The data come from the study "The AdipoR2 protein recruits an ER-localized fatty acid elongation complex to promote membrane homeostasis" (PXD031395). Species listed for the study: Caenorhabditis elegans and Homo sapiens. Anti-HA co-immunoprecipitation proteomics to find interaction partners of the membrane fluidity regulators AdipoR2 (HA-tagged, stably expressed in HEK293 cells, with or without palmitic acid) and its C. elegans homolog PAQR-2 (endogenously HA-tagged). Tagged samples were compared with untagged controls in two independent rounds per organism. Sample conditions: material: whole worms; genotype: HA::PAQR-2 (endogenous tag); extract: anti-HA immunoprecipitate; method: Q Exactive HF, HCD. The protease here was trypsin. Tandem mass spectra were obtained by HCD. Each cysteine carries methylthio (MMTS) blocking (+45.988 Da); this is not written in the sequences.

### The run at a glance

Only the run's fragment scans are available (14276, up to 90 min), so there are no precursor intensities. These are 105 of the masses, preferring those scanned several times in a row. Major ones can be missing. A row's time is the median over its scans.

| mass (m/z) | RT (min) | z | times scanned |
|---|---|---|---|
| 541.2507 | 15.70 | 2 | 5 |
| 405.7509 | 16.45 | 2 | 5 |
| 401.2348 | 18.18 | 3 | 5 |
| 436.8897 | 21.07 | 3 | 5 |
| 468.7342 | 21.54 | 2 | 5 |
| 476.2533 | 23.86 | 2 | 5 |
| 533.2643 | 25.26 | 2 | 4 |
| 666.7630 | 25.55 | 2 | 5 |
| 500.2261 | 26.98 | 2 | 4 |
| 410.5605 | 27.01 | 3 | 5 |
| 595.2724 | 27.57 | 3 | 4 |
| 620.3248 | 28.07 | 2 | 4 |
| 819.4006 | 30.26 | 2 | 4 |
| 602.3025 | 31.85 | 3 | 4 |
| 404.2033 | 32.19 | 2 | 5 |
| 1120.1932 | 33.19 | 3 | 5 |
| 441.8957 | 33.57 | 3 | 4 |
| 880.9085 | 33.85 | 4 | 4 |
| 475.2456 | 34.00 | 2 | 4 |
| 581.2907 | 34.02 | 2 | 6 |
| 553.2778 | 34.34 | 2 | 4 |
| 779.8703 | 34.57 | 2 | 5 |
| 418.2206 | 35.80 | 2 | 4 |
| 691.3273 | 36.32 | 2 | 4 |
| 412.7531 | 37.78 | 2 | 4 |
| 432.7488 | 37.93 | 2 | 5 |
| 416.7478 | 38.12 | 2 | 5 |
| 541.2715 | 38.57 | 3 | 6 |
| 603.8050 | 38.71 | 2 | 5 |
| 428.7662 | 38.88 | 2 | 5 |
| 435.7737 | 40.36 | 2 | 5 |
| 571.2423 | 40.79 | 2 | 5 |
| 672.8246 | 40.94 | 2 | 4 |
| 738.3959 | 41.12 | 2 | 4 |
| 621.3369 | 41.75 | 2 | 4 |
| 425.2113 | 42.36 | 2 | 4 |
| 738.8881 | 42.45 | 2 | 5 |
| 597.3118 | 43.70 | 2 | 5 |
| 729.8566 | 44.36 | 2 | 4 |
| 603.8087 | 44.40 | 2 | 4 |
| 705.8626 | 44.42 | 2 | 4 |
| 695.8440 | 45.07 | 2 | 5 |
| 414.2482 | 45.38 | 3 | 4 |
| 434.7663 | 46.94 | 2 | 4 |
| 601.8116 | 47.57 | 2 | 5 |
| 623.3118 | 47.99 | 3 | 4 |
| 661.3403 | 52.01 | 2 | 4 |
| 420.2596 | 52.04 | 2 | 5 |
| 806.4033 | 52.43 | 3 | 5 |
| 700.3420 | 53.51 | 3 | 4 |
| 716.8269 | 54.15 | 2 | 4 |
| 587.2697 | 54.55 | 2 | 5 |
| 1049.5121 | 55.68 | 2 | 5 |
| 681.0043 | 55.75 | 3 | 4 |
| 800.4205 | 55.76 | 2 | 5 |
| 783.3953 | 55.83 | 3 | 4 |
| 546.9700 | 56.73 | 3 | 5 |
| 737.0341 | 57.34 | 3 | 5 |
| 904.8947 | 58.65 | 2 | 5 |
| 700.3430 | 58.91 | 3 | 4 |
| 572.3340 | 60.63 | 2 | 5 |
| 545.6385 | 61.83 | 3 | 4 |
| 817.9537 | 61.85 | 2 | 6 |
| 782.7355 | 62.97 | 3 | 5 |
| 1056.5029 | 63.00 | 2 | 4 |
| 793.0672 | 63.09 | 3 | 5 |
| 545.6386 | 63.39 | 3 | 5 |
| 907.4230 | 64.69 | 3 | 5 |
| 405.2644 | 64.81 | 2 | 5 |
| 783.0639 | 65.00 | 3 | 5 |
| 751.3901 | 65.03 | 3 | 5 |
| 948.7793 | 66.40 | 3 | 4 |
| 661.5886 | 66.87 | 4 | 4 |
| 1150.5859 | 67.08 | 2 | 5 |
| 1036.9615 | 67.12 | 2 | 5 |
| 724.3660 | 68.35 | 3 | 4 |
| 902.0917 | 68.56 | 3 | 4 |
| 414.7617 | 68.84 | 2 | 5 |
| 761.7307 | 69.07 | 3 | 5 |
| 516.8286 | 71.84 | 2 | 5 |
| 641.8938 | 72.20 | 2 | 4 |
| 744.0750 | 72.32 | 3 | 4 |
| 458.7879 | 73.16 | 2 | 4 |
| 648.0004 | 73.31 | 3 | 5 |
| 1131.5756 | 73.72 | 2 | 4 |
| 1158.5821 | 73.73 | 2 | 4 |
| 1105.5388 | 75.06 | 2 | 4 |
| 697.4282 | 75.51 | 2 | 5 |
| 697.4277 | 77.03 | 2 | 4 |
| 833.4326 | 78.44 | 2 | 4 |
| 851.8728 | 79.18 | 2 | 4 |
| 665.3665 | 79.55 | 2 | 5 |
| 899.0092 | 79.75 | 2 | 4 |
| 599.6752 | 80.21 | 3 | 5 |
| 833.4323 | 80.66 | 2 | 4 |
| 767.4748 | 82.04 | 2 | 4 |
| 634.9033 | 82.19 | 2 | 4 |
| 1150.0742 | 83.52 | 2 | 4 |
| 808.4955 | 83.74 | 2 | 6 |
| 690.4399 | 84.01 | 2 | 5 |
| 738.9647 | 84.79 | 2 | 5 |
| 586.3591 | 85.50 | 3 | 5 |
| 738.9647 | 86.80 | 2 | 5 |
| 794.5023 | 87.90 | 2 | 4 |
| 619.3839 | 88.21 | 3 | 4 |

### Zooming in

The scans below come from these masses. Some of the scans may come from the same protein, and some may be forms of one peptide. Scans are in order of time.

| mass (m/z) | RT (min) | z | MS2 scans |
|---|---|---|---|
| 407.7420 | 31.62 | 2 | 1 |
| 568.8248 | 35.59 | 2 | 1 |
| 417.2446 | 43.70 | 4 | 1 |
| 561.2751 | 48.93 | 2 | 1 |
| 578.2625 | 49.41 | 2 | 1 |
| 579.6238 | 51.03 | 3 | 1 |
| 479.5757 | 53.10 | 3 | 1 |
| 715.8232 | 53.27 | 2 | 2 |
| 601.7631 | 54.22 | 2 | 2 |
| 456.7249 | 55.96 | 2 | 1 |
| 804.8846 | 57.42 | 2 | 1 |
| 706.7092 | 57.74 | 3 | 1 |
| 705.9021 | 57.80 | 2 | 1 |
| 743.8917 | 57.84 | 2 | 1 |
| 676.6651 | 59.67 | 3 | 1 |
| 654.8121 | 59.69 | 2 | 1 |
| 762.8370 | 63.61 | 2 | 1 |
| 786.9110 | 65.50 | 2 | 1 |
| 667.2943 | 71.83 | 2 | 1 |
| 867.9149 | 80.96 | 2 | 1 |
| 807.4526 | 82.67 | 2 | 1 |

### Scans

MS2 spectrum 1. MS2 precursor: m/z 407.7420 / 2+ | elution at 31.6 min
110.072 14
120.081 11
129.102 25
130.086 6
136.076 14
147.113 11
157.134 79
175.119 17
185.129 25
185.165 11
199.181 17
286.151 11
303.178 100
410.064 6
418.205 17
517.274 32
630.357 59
Fragment matches: 175.119 = y1, 303.178 = y2, 418.205 = y3, 517.274 = y4, 630.357 = y5, 185.129 = b2, 286.151 = y2-NH3, 157.134 = a2
Interpretation: ALLVDQR, 0.98
Source protein: COP9/Signalosome and eIF3 complex-shared subunit 1 (cif-1, Q94261, Caenorhabditis elegans) (or a close relative)

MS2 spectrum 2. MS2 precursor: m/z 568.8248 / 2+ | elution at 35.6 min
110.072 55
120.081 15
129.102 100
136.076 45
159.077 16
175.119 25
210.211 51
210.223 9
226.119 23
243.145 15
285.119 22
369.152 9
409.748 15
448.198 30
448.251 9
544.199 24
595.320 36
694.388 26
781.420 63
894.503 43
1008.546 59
Fragment matches: 175.119 = y1, 448.251 = y4, 595.320 = y5, 694.388 = y6, 781.420 = y7, 894.503 = y8, 1008.546 = y9, 243.145 = b2, 226.119 = b2-NH3, 120.081 = immonium F
Interpretation: KNLSVFTTAR, 0.99
Source protein: Large ribosomal subunit protein eL20 (rpl-18A, O44480, Caenorhabditis elegans)

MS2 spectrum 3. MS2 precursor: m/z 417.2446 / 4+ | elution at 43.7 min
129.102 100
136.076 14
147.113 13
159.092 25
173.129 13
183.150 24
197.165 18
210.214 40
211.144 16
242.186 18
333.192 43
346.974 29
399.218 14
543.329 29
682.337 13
Fragment matches: 147.113 = y1, 333.192 = y2, 543.329 = y4, 242.186 = b2, 129.102 = y1-H2O, 682.337 = internal-PTEKEP, 159.092 = immonium W
Interpretation: KIPTEKEPVTPIWK, 0.90
Source protein: Large ribosomal subunit protein eL20 (rpl-18A, O44480, Caenorhabditis elegans)

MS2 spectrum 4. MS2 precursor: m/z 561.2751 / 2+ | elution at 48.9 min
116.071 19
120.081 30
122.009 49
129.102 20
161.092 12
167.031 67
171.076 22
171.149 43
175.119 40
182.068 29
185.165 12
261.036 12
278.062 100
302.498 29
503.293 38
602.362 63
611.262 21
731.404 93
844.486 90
Fragment matches: 175.119 = y1, 503.293 = y4, 602.362 = y5, 731.404 = y6, 844.486 = y7, 278.062 = b2, 261.036 = b2-NH3, 122.009 = a1
Interpretation: CQIEVSQIR, 0.99
Source protein: Myosin-2 (myo-2, P12845, Caenorhabditis elegans)

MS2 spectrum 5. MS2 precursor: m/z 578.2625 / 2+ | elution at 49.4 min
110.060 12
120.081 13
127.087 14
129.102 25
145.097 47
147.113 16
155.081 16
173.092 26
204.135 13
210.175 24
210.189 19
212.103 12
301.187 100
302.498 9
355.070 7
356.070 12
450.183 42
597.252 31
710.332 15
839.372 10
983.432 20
Fragment matches: 147.113 = y1, 204.135 = y2, 301.187 = y3, 450.183 = y4, 597.252 = y5, 710.332 = y6, 839.372 = y7, 983.432 = y9, 173.092 = b2, 129.102 = y1-H2O, 155.081 = b2-H2O, 212.103 = b3-H2O, 145.097 = a2, 120.081 = immonium F
Interpretation: ATGSEIFCPGK, 0.99
Source protein: ET module (gfi-1, Q94246, Caenorhabditis elegans)

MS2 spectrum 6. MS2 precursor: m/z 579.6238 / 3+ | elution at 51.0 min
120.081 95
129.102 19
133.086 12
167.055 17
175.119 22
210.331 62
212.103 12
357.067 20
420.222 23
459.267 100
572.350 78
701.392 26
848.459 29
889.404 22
Fragment matches: 175.119 = y1, 459.267 = y4, 572.350 = y5, 701.392 = y6, 848.459 = y7, 420.222 = b3, 889.404 = b7, 212.103 = internal-PN, 120.081 = immonium F
Interpretation: KYQPNEEFEIGNLR, 0.90
Source protein: Abnormal cell migration protein 18-like fibronectin type I domain-containing protein (CELE_R05A10.1, H2L2J0, Caenorhabditis elegans)

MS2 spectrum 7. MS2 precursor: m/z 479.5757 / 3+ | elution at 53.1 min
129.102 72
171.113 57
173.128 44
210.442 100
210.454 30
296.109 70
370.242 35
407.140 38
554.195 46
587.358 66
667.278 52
Fragment matches: 296.109 = y2, 554.195 = y4, 667.278 = y5, 370.242 = b4, 129.102 = y1-H2O, 407.140 = y3-H2O
Interpretation: KVAALSAELEECK, 0.90
Source protein: Paramyosin (unc-15, P10567, Caenorhabditis elegans)

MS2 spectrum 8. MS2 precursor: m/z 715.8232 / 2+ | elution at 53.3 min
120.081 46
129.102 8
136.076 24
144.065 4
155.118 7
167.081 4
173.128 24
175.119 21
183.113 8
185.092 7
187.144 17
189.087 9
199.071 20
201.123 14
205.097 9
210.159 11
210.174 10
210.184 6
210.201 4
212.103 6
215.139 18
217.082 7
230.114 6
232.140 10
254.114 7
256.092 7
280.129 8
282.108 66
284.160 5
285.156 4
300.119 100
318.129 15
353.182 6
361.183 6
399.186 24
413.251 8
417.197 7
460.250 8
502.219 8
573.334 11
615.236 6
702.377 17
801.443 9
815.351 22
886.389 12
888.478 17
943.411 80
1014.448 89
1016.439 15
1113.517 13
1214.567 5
Fragment matches: 175.119 = y1, 615.236 = y4, 815.351 = y6, 886.389 = y7, 943.411 = y8, 1014.448 = y9, 1113.517 = y10, 1214.567 = y11, 217.082 = b2, 318.129 = b3, 417.197 = b4, 199.071 = b2-H2O, 300.119 = b3-H2O, 399.186 = b4-H2O, 189.087 = a2, 173.128 = internal-TV-CO, 183.113 = internal-TV-H2O, 201.123 = internal-TV, 212.103 = internal-TQ-H2O, 230.114 = internal-TQ, 136.076 = immonium Y
Interpretation: DTTVAGAVTQCYR, 0.99
Source protein: Large ribosomal subunit protein eL20 (rpl-18A, O44480, Caenorhabditis elegans)

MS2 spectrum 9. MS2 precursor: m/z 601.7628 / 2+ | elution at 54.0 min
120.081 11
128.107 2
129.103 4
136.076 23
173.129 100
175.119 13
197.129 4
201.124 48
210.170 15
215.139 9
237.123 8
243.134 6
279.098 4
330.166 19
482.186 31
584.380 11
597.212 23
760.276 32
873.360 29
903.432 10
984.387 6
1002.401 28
Fragment matches: 175.119 = y1, 482.186 = y4, 597.212 = y5, 760.276 = y6, 873.360 = y7, 1002.401 = y8, 201.124 = b2, 330.166 = b3, 984.387 = y8-H2O, 173.129 = a2, 215.139 = internal-LE-CO, 243.134 = internal-LE, 279.098 = internal-YD, 136.076 = immonium Y
Interpretation: SLELYDSCAR, 0.99
Source protein: ET module (gfi-1, Q94246, Caenorhabditis elegans)

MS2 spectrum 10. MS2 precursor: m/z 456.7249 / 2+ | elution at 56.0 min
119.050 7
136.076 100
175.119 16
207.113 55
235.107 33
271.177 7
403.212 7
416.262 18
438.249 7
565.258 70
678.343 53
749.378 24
Fragment matches: 175.119 = y1, 416.262 = y4, 565.258 = y5, 678.343 = y6, 749.378 = y7, 235.107 = b2, 271.177 = y2-NH3, 207.113 = a2, 136.076 = immonium Y
Interpretation: YAICGAIR, 0.99
Source protein: Small ribosomal subunit protein eS21 (rps-21, P49197, Caenorhabditis elegans) (or a close relative)

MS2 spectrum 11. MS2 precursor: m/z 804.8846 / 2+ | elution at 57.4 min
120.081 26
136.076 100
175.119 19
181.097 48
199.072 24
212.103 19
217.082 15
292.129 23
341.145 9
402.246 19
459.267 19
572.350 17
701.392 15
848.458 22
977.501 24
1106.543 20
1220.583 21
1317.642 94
Relative to scan 6, the neutral mass is about 128.09 Da lighter. Recurring here: scan 6's y1, y4, y5, y6 and y7. Moved by the same mass: that scan's b3 to 292.129 (b2 here).
Fragment matches: 175.119 = y1, 402.246 = y3, 459.267 = y4, 572.350 = y5, 701.392 = y6, 848.458 = y7, 977.501 = y8, 1106.543 = y9, 1220.583 = y10, 1317.642 = y11, 292.129 = b2, 212.103 = internal-PN, 341.145 = internal-PNE, 120.081 = immonium F, 136.076 = immonium Y
Interpretation: YQPNEEFEIGNLR, 0.99
Source protein: Abnormal cell migration protein 18-like fibronectin type I domain-containing protein (CELE_R05A10.1, H2L2J0, Caenorhabditis elegans)

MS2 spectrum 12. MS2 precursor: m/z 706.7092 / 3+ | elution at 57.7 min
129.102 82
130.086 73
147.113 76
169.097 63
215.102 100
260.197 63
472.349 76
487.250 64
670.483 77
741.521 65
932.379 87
Fragment matches: 147.113 = y1, 260.197 = y2, 472.349 = y4, 670.483 = y6, 741.521 = y7, 215.102 = b2, 932.379 = b8, 129.102 = y1-H2O, 130.086 = y1-NH3
Interpretation: VDEETKDDVSGTTAVVVLIK, 0.90
Source protein: Probable protein phosphatase 2C T23F11.1 (ppm-2, P49596, Caenorhabditis elegans)

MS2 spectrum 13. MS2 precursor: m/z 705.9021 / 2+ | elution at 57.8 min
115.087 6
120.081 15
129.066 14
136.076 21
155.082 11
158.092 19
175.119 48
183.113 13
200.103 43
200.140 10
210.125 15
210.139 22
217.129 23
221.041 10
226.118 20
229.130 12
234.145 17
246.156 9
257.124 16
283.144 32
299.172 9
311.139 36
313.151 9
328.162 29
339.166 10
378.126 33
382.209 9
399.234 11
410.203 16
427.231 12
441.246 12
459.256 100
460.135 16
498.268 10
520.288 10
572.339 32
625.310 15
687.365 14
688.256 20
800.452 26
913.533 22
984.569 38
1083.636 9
Fragment matches: 234.145 = y2, 459.256 = y4, 572.339 = y5, 687.365 = y6, 800.452 = y7, 913.533 = y8, 984.569 = y9, 1083.636 = y10, 129.066 = b2, 200.103 = b3, 328.162 = b4, 427.231 = b5, 498.268 = b6, 441.246 = y4-H2O, 311.139 = b4-NH3, 410.203 = b5-NH3, 399.234 = a5, 226.118 = internal-PQ, 257.124 = internal-GAQ, 299.172 = internal-AQV, 313.151 = internal-PQS
Interpretation: AGAQVAILDLPQSK, 0.99
Source protein: 3-hydroxyacyl-CoA dehydrogenase type-2 (ard-1, Q19102, Caenorhabditis elegans)

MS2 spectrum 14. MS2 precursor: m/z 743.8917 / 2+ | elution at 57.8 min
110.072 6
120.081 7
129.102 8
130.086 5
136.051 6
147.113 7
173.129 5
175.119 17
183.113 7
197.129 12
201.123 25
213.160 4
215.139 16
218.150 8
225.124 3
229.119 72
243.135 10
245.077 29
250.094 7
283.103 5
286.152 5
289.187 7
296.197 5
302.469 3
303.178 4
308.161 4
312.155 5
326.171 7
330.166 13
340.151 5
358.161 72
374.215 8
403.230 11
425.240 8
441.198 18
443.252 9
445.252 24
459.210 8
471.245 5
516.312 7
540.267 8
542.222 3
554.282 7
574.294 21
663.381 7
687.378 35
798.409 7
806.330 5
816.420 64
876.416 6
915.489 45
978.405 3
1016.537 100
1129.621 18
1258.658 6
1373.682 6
Fragment matches: 175.119 = y1, 303.178 = y2, 374.215 = y3, 445.252 = y4, 574.294 = y5, 687.378 = y6, 816.420 = y7, 915.489 = y8, 1016.537 = y9, 1129.621 = y10, 1258.658 = y11, 1373.682 = y12, 229.119 = b2, 358.161 = b3, 471.245 = b4, 286.152 = y2-NH3, 798.409 = y7-H2O, 340.151 = b3-H2O, 554.282 = b5-H2O, 201.123 = a2, 330.166 = a3, 443.252 = a4, 197.129 = internal-IT-H2O, 215.139 = internal-IT, 225.124 = internal-EI-H2O, 243.135 = internal-EI, 245.077 = internal-DE, 459.210 = internal-DEIT
Interpretation: IDEITVELEAAQR, 0.99
Source protein: Paramyosin (unc-15, P10567, Caenorhabditis elegans)

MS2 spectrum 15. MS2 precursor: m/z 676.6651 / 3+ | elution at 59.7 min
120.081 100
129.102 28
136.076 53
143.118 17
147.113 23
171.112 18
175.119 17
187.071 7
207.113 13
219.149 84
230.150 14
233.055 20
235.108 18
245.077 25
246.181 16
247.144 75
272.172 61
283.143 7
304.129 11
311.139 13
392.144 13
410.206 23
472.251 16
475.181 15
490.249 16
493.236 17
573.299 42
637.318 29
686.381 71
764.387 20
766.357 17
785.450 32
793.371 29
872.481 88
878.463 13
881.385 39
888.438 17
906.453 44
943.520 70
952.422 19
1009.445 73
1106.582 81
Fragment matches: 147.113 = y1, 246.181 = y2, 490.249 = y4, 637.318 = y5, 766.357 = y6, 881.385 = y7, 952.422 = y8, 1009.445 = y9, 230.150 = b2, 793.371 = b7, 906.453 = b8, 129.102 = y1-H2O, 888.438 = b8-H2O, 878.463 = a8, 392.144 = internal-DEF, 120.081 = immonium F
Interpretation: TKFETEGLIGADEFDEVK, 0.99
Source protein: Myosin-2 (myo-2, P12845, Caenorhabditis elegans)
Likely also present: VFYASVLTAEPR [z=2] - 175.119 = y1, 247.144 = b2, 272.172 = y2, 410.206 = b3, 472.251 = y4, 573.299 = y5, 686.381 = y6, 785.450 = y7, 872.481 = y8, 943.520 = y9, 1106.582 = y10

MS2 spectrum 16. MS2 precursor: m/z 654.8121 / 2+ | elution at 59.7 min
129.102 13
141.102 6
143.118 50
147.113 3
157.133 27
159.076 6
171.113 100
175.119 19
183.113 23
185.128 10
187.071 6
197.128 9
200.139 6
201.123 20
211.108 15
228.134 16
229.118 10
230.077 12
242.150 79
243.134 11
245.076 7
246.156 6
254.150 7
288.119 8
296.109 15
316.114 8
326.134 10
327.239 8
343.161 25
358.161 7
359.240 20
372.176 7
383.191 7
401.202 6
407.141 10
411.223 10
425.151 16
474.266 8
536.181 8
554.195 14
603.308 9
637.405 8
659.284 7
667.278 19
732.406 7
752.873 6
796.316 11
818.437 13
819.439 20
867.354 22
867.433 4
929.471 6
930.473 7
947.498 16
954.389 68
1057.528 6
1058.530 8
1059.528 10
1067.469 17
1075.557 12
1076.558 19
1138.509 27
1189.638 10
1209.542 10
Relative to scan 7, the neutral mass is about 128.10 Da lighter. Recurring here: scan 7's y2, y4 and y5. Shifted by that mass: that scan's b4 to 242.150 (b3 here).
Fragment matches: 147.113 = y1, 296.109 = y2, 425.151 = y3, 554.195 = y4, 667.278 = y5, 796.316 = y6, 867.354 = y7, 954.389 = y8, 1067.469 = y9, 1138.509 = y10, 1209.542 = y11, 171.113 = b2, 242.150 = b3, 129.102 = y1-H2O, 407.141 = y3-H2O, 536.181 = y4-H2O, 143.118 = a2, 157.133 = internal-AL-CO, 159.076 = internal-SA, 183.113 = internal-LS-H2O, 185.128 = internal-AL, 201.123 = internal-LS, 243.134 = internal-EL, 288.119 = internal-SAE, 372.176 = internal-ELE, 401.202 = internal-LSAE
Interpretation: VAALSAELEECK, 0.99
Source protein: Paramyosin (unc-15, P10567, Caenorhabditis elegans)

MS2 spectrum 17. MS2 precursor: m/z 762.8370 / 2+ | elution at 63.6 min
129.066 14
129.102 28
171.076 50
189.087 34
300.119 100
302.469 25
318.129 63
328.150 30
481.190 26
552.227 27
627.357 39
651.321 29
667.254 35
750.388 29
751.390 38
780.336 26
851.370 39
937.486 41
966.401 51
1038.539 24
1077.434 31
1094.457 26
Fragment matches: 481.190 = y4, 552.227 = y5, 667.254 = y6, 780.336 = y7, 851.370 = y8, 966.401 = y9, 1094.457 = y10, 189.087 = b2, 318.129 = b3, 129.102 = y1-H2O, 1077.434 = y10-NH3, 171.076 = b2-H2O, 300.119 = b3-H2O
Interpretation: TSEIQDALDACNAK, 0.99
Source protein: Myosin-2 (myo-2, P12845, Caenorhabditis elegans)

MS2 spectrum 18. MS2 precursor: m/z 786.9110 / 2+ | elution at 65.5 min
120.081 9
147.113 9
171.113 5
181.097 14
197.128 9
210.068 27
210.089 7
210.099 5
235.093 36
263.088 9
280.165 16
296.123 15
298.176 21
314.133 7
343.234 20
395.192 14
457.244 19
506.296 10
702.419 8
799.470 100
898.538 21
Fragment matches: 147.113 = y1, 343.234 = y3, 506.296 = y4, 702.419 = y6, 799.470 = y7, 898.538 = y8, 263.088 = b2, 235.093 = a2, 197.128 = internal-VP, 280.165 = internal-PTV-H2O, 296.123 = internal-DPT-H2O, 298.176 = internal-PTV, 314.133 = internal-DPT, 457.244 = internal-PPVY
Interpretation: CIDPTVVPPVYPVK, 0.99
Source protein: ET module (gfi-1, Q94246, Caenorhabditis elegans)

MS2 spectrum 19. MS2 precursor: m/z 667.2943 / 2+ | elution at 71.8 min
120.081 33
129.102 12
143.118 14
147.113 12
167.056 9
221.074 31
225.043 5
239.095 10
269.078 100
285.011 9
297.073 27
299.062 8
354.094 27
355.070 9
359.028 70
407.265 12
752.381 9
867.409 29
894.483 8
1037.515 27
Fragment matches: 147.113 = y1, 407.265 = y3, 752.381 = y6, 867.409 = y7, 1037.515 = y9, 297.073 = b2, 354.094 = b3, 129.102 = y1-H2O, 269.078 = a2, 120.081 = immonium F
Interpretation: CFGIDSEEFLK, 0.99
Source protein: Myosin-2 (myo-2, P12845, Caenorhabditis elegans)

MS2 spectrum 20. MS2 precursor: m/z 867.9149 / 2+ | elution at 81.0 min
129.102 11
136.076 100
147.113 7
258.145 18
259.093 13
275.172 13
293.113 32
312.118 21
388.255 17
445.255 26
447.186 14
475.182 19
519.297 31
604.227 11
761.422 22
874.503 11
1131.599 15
Fragment matches: 147.113 = y1, 275.172 = y2, 388.255 = y3, 519.297 = y4, 761.422 = y6, 874.503 = y7, 1131.599 = y9, 312.118 = b3, 475.182 = b4, 604.227 = b5, 129.102 = y1-H2O, 258.145 = y2-NH3, 447.186 = a4, 259.093 = internal-EE, 293.113 = internal-EY, 136.076 = immonium Y
Interpretation: [Gln->pyro-Glu]-QAEYEEQIEIMLQK, 0.99
Source protein: Paramyosin (unc-15, P10567, Caenorhabditis elegans)

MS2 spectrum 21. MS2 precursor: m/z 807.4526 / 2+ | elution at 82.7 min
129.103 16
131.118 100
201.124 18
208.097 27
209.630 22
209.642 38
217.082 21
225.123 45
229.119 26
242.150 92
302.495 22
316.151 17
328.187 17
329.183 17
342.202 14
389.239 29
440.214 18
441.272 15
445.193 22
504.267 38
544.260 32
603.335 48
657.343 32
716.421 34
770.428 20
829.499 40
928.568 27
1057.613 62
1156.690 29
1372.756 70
Fragment matches: 389.239 = y3, 504.267 = y4, 603.335 = y5, 716.421 = y6, 829.499 = y7, 928.568 = y8, 1057.613 = y9, 1156.690 = y10, 1372.756 = y12, 242.150 = b2, 329.183 = b3, 129.103 = y1-H2O, 225.123 = b2-NH3, 440.214 = b4-H2O, 201.124 = internal-EV-CO, 217.082 = internal-SE, 229.119 = internal-EV, 316.151 = internal-SEV, 328.187 = internal-VEV, 342.202 = internal-EVL, 441.272 = internal-VEVL, 445.193 = internal-SEVE
Interpretation: LQSEVEVLIVDLEK, 0.99
Source protein: Paramyosin (unc-15, P10567, Caenorhabditis elegans)

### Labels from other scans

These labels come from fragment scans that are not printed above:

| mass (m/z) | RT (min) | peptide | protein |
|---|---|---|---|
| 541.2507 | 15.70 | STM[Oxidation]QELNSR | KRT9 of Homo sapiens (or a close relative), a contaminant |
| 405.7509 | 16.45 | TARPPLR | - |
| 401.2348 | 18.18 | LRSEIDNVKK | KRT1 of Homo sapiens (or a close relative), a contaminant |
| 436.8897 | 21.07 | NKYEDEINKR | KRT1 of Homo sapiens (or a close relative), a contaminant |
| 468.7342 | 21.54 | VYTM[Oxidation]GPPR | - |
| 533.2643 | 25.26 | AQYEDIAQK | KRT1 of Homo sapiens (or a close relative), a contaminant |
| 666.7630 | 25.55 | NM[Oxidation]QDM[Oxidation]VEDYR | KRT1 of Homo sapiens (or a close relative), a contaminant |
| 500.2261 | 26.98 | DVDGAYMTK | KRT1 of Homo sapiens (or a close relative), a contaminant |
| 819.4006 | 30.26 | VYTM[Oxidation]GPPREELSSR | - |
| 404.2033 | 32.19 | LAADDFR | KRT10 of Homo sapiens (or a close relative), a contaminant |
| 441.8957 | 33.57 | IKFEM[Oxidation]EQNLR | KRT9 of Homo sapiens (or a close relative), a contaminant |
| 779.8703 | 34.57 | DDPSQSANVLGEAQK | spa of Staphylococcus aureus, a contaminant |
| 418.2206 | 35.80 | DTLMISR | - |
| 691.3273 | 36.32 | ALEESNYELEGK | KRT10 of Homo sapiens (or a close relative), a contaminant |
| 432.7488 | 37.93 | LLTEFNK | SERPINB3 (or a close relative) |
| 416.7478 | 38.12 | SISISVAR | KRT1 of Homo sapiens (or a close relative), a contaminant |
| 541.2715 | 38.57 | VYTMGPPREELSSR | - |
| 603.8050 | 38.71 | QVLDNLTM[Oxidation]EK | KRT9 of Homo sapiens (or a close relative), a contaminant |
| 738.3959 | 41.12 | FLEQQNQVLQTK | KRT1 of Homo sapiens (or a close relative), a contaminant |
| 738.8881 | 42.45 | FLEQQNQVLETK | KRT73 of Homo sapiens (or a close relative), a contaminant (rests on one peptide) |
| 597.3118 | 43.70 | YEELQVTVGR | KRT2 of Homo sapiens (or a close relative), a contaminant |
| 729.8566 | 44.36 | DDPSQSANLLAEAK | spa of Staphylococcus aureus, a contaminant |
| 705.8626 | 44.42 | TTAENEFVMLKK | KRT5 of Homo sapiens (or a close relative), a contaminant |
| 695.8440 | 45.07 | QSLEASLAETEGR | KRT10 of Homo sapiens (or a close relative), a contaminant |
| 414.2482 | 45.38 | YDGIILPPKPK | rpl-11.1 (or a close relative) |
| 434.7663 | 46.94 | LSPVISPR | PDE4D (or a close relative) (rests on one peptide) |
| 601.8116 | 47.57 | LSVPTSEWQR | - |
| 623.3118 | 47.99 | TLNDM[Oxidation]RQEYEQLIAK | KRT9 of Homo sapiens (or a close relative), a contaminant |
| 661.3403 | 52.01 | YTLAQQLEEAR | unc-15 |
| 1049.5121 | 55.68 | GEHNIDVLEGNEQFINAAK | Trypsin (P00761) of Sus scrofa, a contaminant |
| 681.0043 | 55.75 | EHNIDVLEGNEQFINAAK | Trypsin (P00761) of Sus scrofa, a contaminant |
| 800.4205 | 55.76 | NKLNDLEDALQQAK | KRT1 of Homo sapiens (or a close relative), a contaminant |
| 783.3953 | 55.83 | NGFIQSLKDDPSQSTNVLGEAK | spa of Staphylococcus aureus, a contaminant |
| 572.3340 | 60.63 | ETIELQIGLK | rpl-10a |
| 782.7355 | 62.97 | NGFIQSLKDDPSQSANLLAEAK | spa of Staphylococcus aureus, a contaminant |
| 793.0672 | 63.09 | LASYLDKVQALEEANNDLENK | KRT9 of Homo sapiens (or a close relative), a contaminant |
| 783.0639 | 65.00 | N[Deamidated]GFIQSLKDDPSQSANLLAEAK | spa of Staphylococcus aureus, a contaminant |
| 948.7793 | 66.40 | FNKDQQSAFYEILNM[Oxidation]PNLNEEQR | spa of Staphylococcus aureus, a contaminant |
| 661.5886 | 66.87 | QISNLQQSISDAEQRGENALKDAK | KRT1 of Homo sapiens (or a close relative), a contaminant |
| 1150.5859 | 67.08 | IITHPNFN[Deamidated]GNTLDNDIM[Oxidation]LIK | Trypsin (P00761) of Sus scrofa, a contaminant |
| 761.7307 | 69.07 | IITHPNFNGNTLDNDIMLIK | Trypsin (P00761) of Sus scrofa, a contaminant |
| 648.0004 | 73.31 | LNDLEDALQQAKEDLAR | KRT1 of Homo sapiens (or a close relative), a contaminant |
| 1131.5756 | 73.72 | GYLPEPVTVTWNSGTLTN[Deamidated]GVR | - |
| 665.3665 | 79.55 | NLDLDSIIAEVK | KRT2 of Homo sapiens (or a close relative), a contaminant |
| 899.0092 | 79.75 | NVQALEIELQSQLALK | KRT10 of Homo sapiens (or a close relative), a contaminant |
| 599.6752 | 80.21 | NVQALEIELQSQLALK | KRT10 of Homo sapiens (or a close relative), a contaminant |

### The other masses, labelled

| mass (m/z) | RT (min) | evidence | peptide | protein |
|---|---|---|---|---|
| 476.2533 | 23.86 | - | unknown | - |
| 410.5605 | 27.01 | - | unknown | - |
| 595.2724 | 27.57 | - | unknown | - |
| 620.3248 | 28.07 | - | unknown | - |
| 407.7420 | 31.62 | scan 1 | ALLVDQR | cif-1 (or a close relative) |
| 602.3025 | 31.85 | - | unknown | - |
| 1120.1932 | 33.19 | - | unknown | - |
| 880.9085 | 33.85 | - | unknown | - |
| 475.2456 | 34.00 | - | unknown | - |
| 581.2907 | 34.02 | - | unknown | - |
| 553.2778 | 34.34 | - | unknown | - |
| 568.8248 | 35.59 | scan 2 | KNLSVFTTAR | rpl-18A |
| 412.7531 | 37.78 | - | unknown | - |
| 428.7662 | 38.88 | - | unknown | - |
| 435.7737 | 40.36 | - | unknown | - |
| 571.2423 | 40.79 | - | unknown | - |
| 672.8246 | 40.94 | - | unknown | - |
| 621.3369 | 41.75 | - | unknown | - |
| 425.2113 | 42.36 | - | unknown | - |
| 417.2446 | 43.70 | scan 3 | KIPTEKEPVTPIWK | rpl-18A |
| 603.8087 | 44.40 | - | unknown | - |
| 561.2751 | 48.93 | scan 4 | CQIEVSQIR | myo-2 |
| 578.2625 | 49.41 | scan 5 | ATGSEIFCPGK | gfi-1 |
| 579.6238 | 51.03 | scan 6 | KYQPNEEFEIGNLR | Abnormal cell migration protein 18-like fibronectin type I domain-containing protein (H2L2J0) |
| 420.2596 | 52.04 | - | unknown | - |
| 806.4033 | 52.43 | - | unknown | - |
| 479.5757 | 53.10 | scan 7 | KVAALSAELEECK | unc-15 |
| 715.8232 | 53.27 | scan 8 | DTTVAGAVTQCYR | rpl-18A |
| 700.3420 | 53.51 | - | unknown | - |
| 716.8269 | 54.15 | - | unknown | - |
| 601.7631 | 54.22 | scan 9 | SLELYDSCAR | gfi-1 |
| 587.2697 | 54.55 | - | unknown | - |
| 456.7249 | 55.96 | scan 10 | YAICGAIR | rps-21 (or a close relative) |
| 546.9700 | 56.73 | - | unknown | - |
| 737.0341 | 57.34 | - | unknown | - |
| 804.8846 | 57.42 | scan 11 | YQPNEEFEIGNLR | Abnormal cell migration protein 18-like fibronectin type I domain-containing protein (H2L2J0) |
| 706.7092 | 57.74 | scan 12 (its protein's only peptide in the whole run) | VDEETKDDVSGTTAVVVLIK | ppm-2 (rests on one peptide) |
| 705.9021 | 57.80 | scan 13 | AGAQVAILDLPQSK | ard-1 |
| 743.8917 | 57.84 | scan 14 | IDEITVELEAAQR | unc-15 |
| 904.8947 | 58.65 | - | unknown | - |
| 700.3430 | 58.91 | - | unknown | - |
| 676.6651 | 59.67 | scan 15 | TKFETEGLIGADEFDEVK | myo-2 |
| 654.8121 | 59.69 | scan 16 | VAALSAELEECK | unc-15 |
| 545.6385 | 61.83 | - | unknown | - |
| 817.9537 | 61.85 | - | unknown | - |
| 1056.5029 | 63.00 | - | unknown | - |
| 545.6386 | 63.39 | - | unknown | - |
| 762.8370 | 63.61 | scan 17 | TSEIQDALDACNAK | myo-2 |
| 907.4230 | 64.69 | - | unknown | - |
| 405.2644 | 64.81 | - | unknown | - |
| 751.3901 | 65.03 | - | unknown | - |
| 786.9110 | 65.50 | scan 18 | CIDPTVVPPVYPVK | gfi-1 |
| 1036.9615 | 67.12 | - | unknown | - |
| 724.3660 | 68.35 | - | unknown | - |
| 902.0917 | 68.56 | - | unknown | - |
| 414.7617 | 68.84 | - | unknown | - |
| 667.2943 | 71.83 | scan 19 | CFGIDSEEFLK | myo-2 |
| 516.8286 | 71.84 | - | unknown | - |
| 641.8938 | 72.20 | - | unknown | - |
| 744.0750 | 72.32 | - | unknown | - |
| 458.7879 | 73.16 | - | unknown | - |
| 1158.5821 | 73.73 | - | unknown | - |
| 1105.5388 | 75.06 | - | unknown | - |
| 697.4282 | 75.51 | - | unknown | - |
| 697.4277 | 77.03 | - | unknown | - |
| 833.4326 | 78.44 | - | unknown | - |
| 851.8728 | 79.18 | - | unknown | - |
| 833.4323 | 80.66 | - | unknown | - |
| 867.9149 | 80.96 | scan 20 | [Gln->pyro-Glu]-QAEYEEQIEIMLQK | unc-15 |
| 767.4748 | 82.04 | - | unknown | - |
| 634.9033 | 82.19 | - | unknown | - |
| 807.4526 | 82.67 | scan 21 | LQSEVEVLIVDLEK | unc-15 |
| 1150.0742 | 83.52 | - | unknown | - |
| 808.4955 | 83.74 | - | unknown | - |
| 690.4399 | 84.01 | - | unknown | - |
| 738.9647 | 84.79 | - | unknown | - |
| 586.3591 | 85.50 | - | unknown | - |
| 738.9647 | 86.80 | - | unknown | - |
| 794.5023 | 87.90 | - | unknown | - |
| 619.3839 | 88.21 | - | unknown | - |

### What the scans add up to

- Scans 2, 3 and 8: 3 peptides of Large ribosomal subunit protein eL20 (rpl-18A, O44480, Caenorhabditis elegans). These scans cover residues 19-32, 102-114 and 165-174 of its 180 residues.
- Scans 4, 15, 17 and 19: 4 peptides of Myosin-2 (myo-2, P12845, Caenorhabditis elegans). These scans cover residues 391-401, 1389-1406, 1413-1426 and 1577-1585 of its 1947 residues.
- Scans 5, 9 and 18: 3 peptides of ET module (gfi-1, Q94246, Caenorhabditis elegans). These scans cover residues 312-325, 1152-1161 and 1503-1513 of its 2153 residues.
- Scans 6 and 11: 2 peptides of Abnormal cell migration protein 18-like fibronectin type I domain-containing protein (CELE_R05A10.1, H2L2J0, Caenorhabditis elegans). These scans cover residues 56-69 of its 331 residues.
- Scans 7, 14, 16, 20 and 21: 5 peptides of Paramyosin (unc-15, P10567, Caenorhabditis elegans). These scans cover residues 324-337, 348-361, 387-399 and 605-617 of its 872 residues.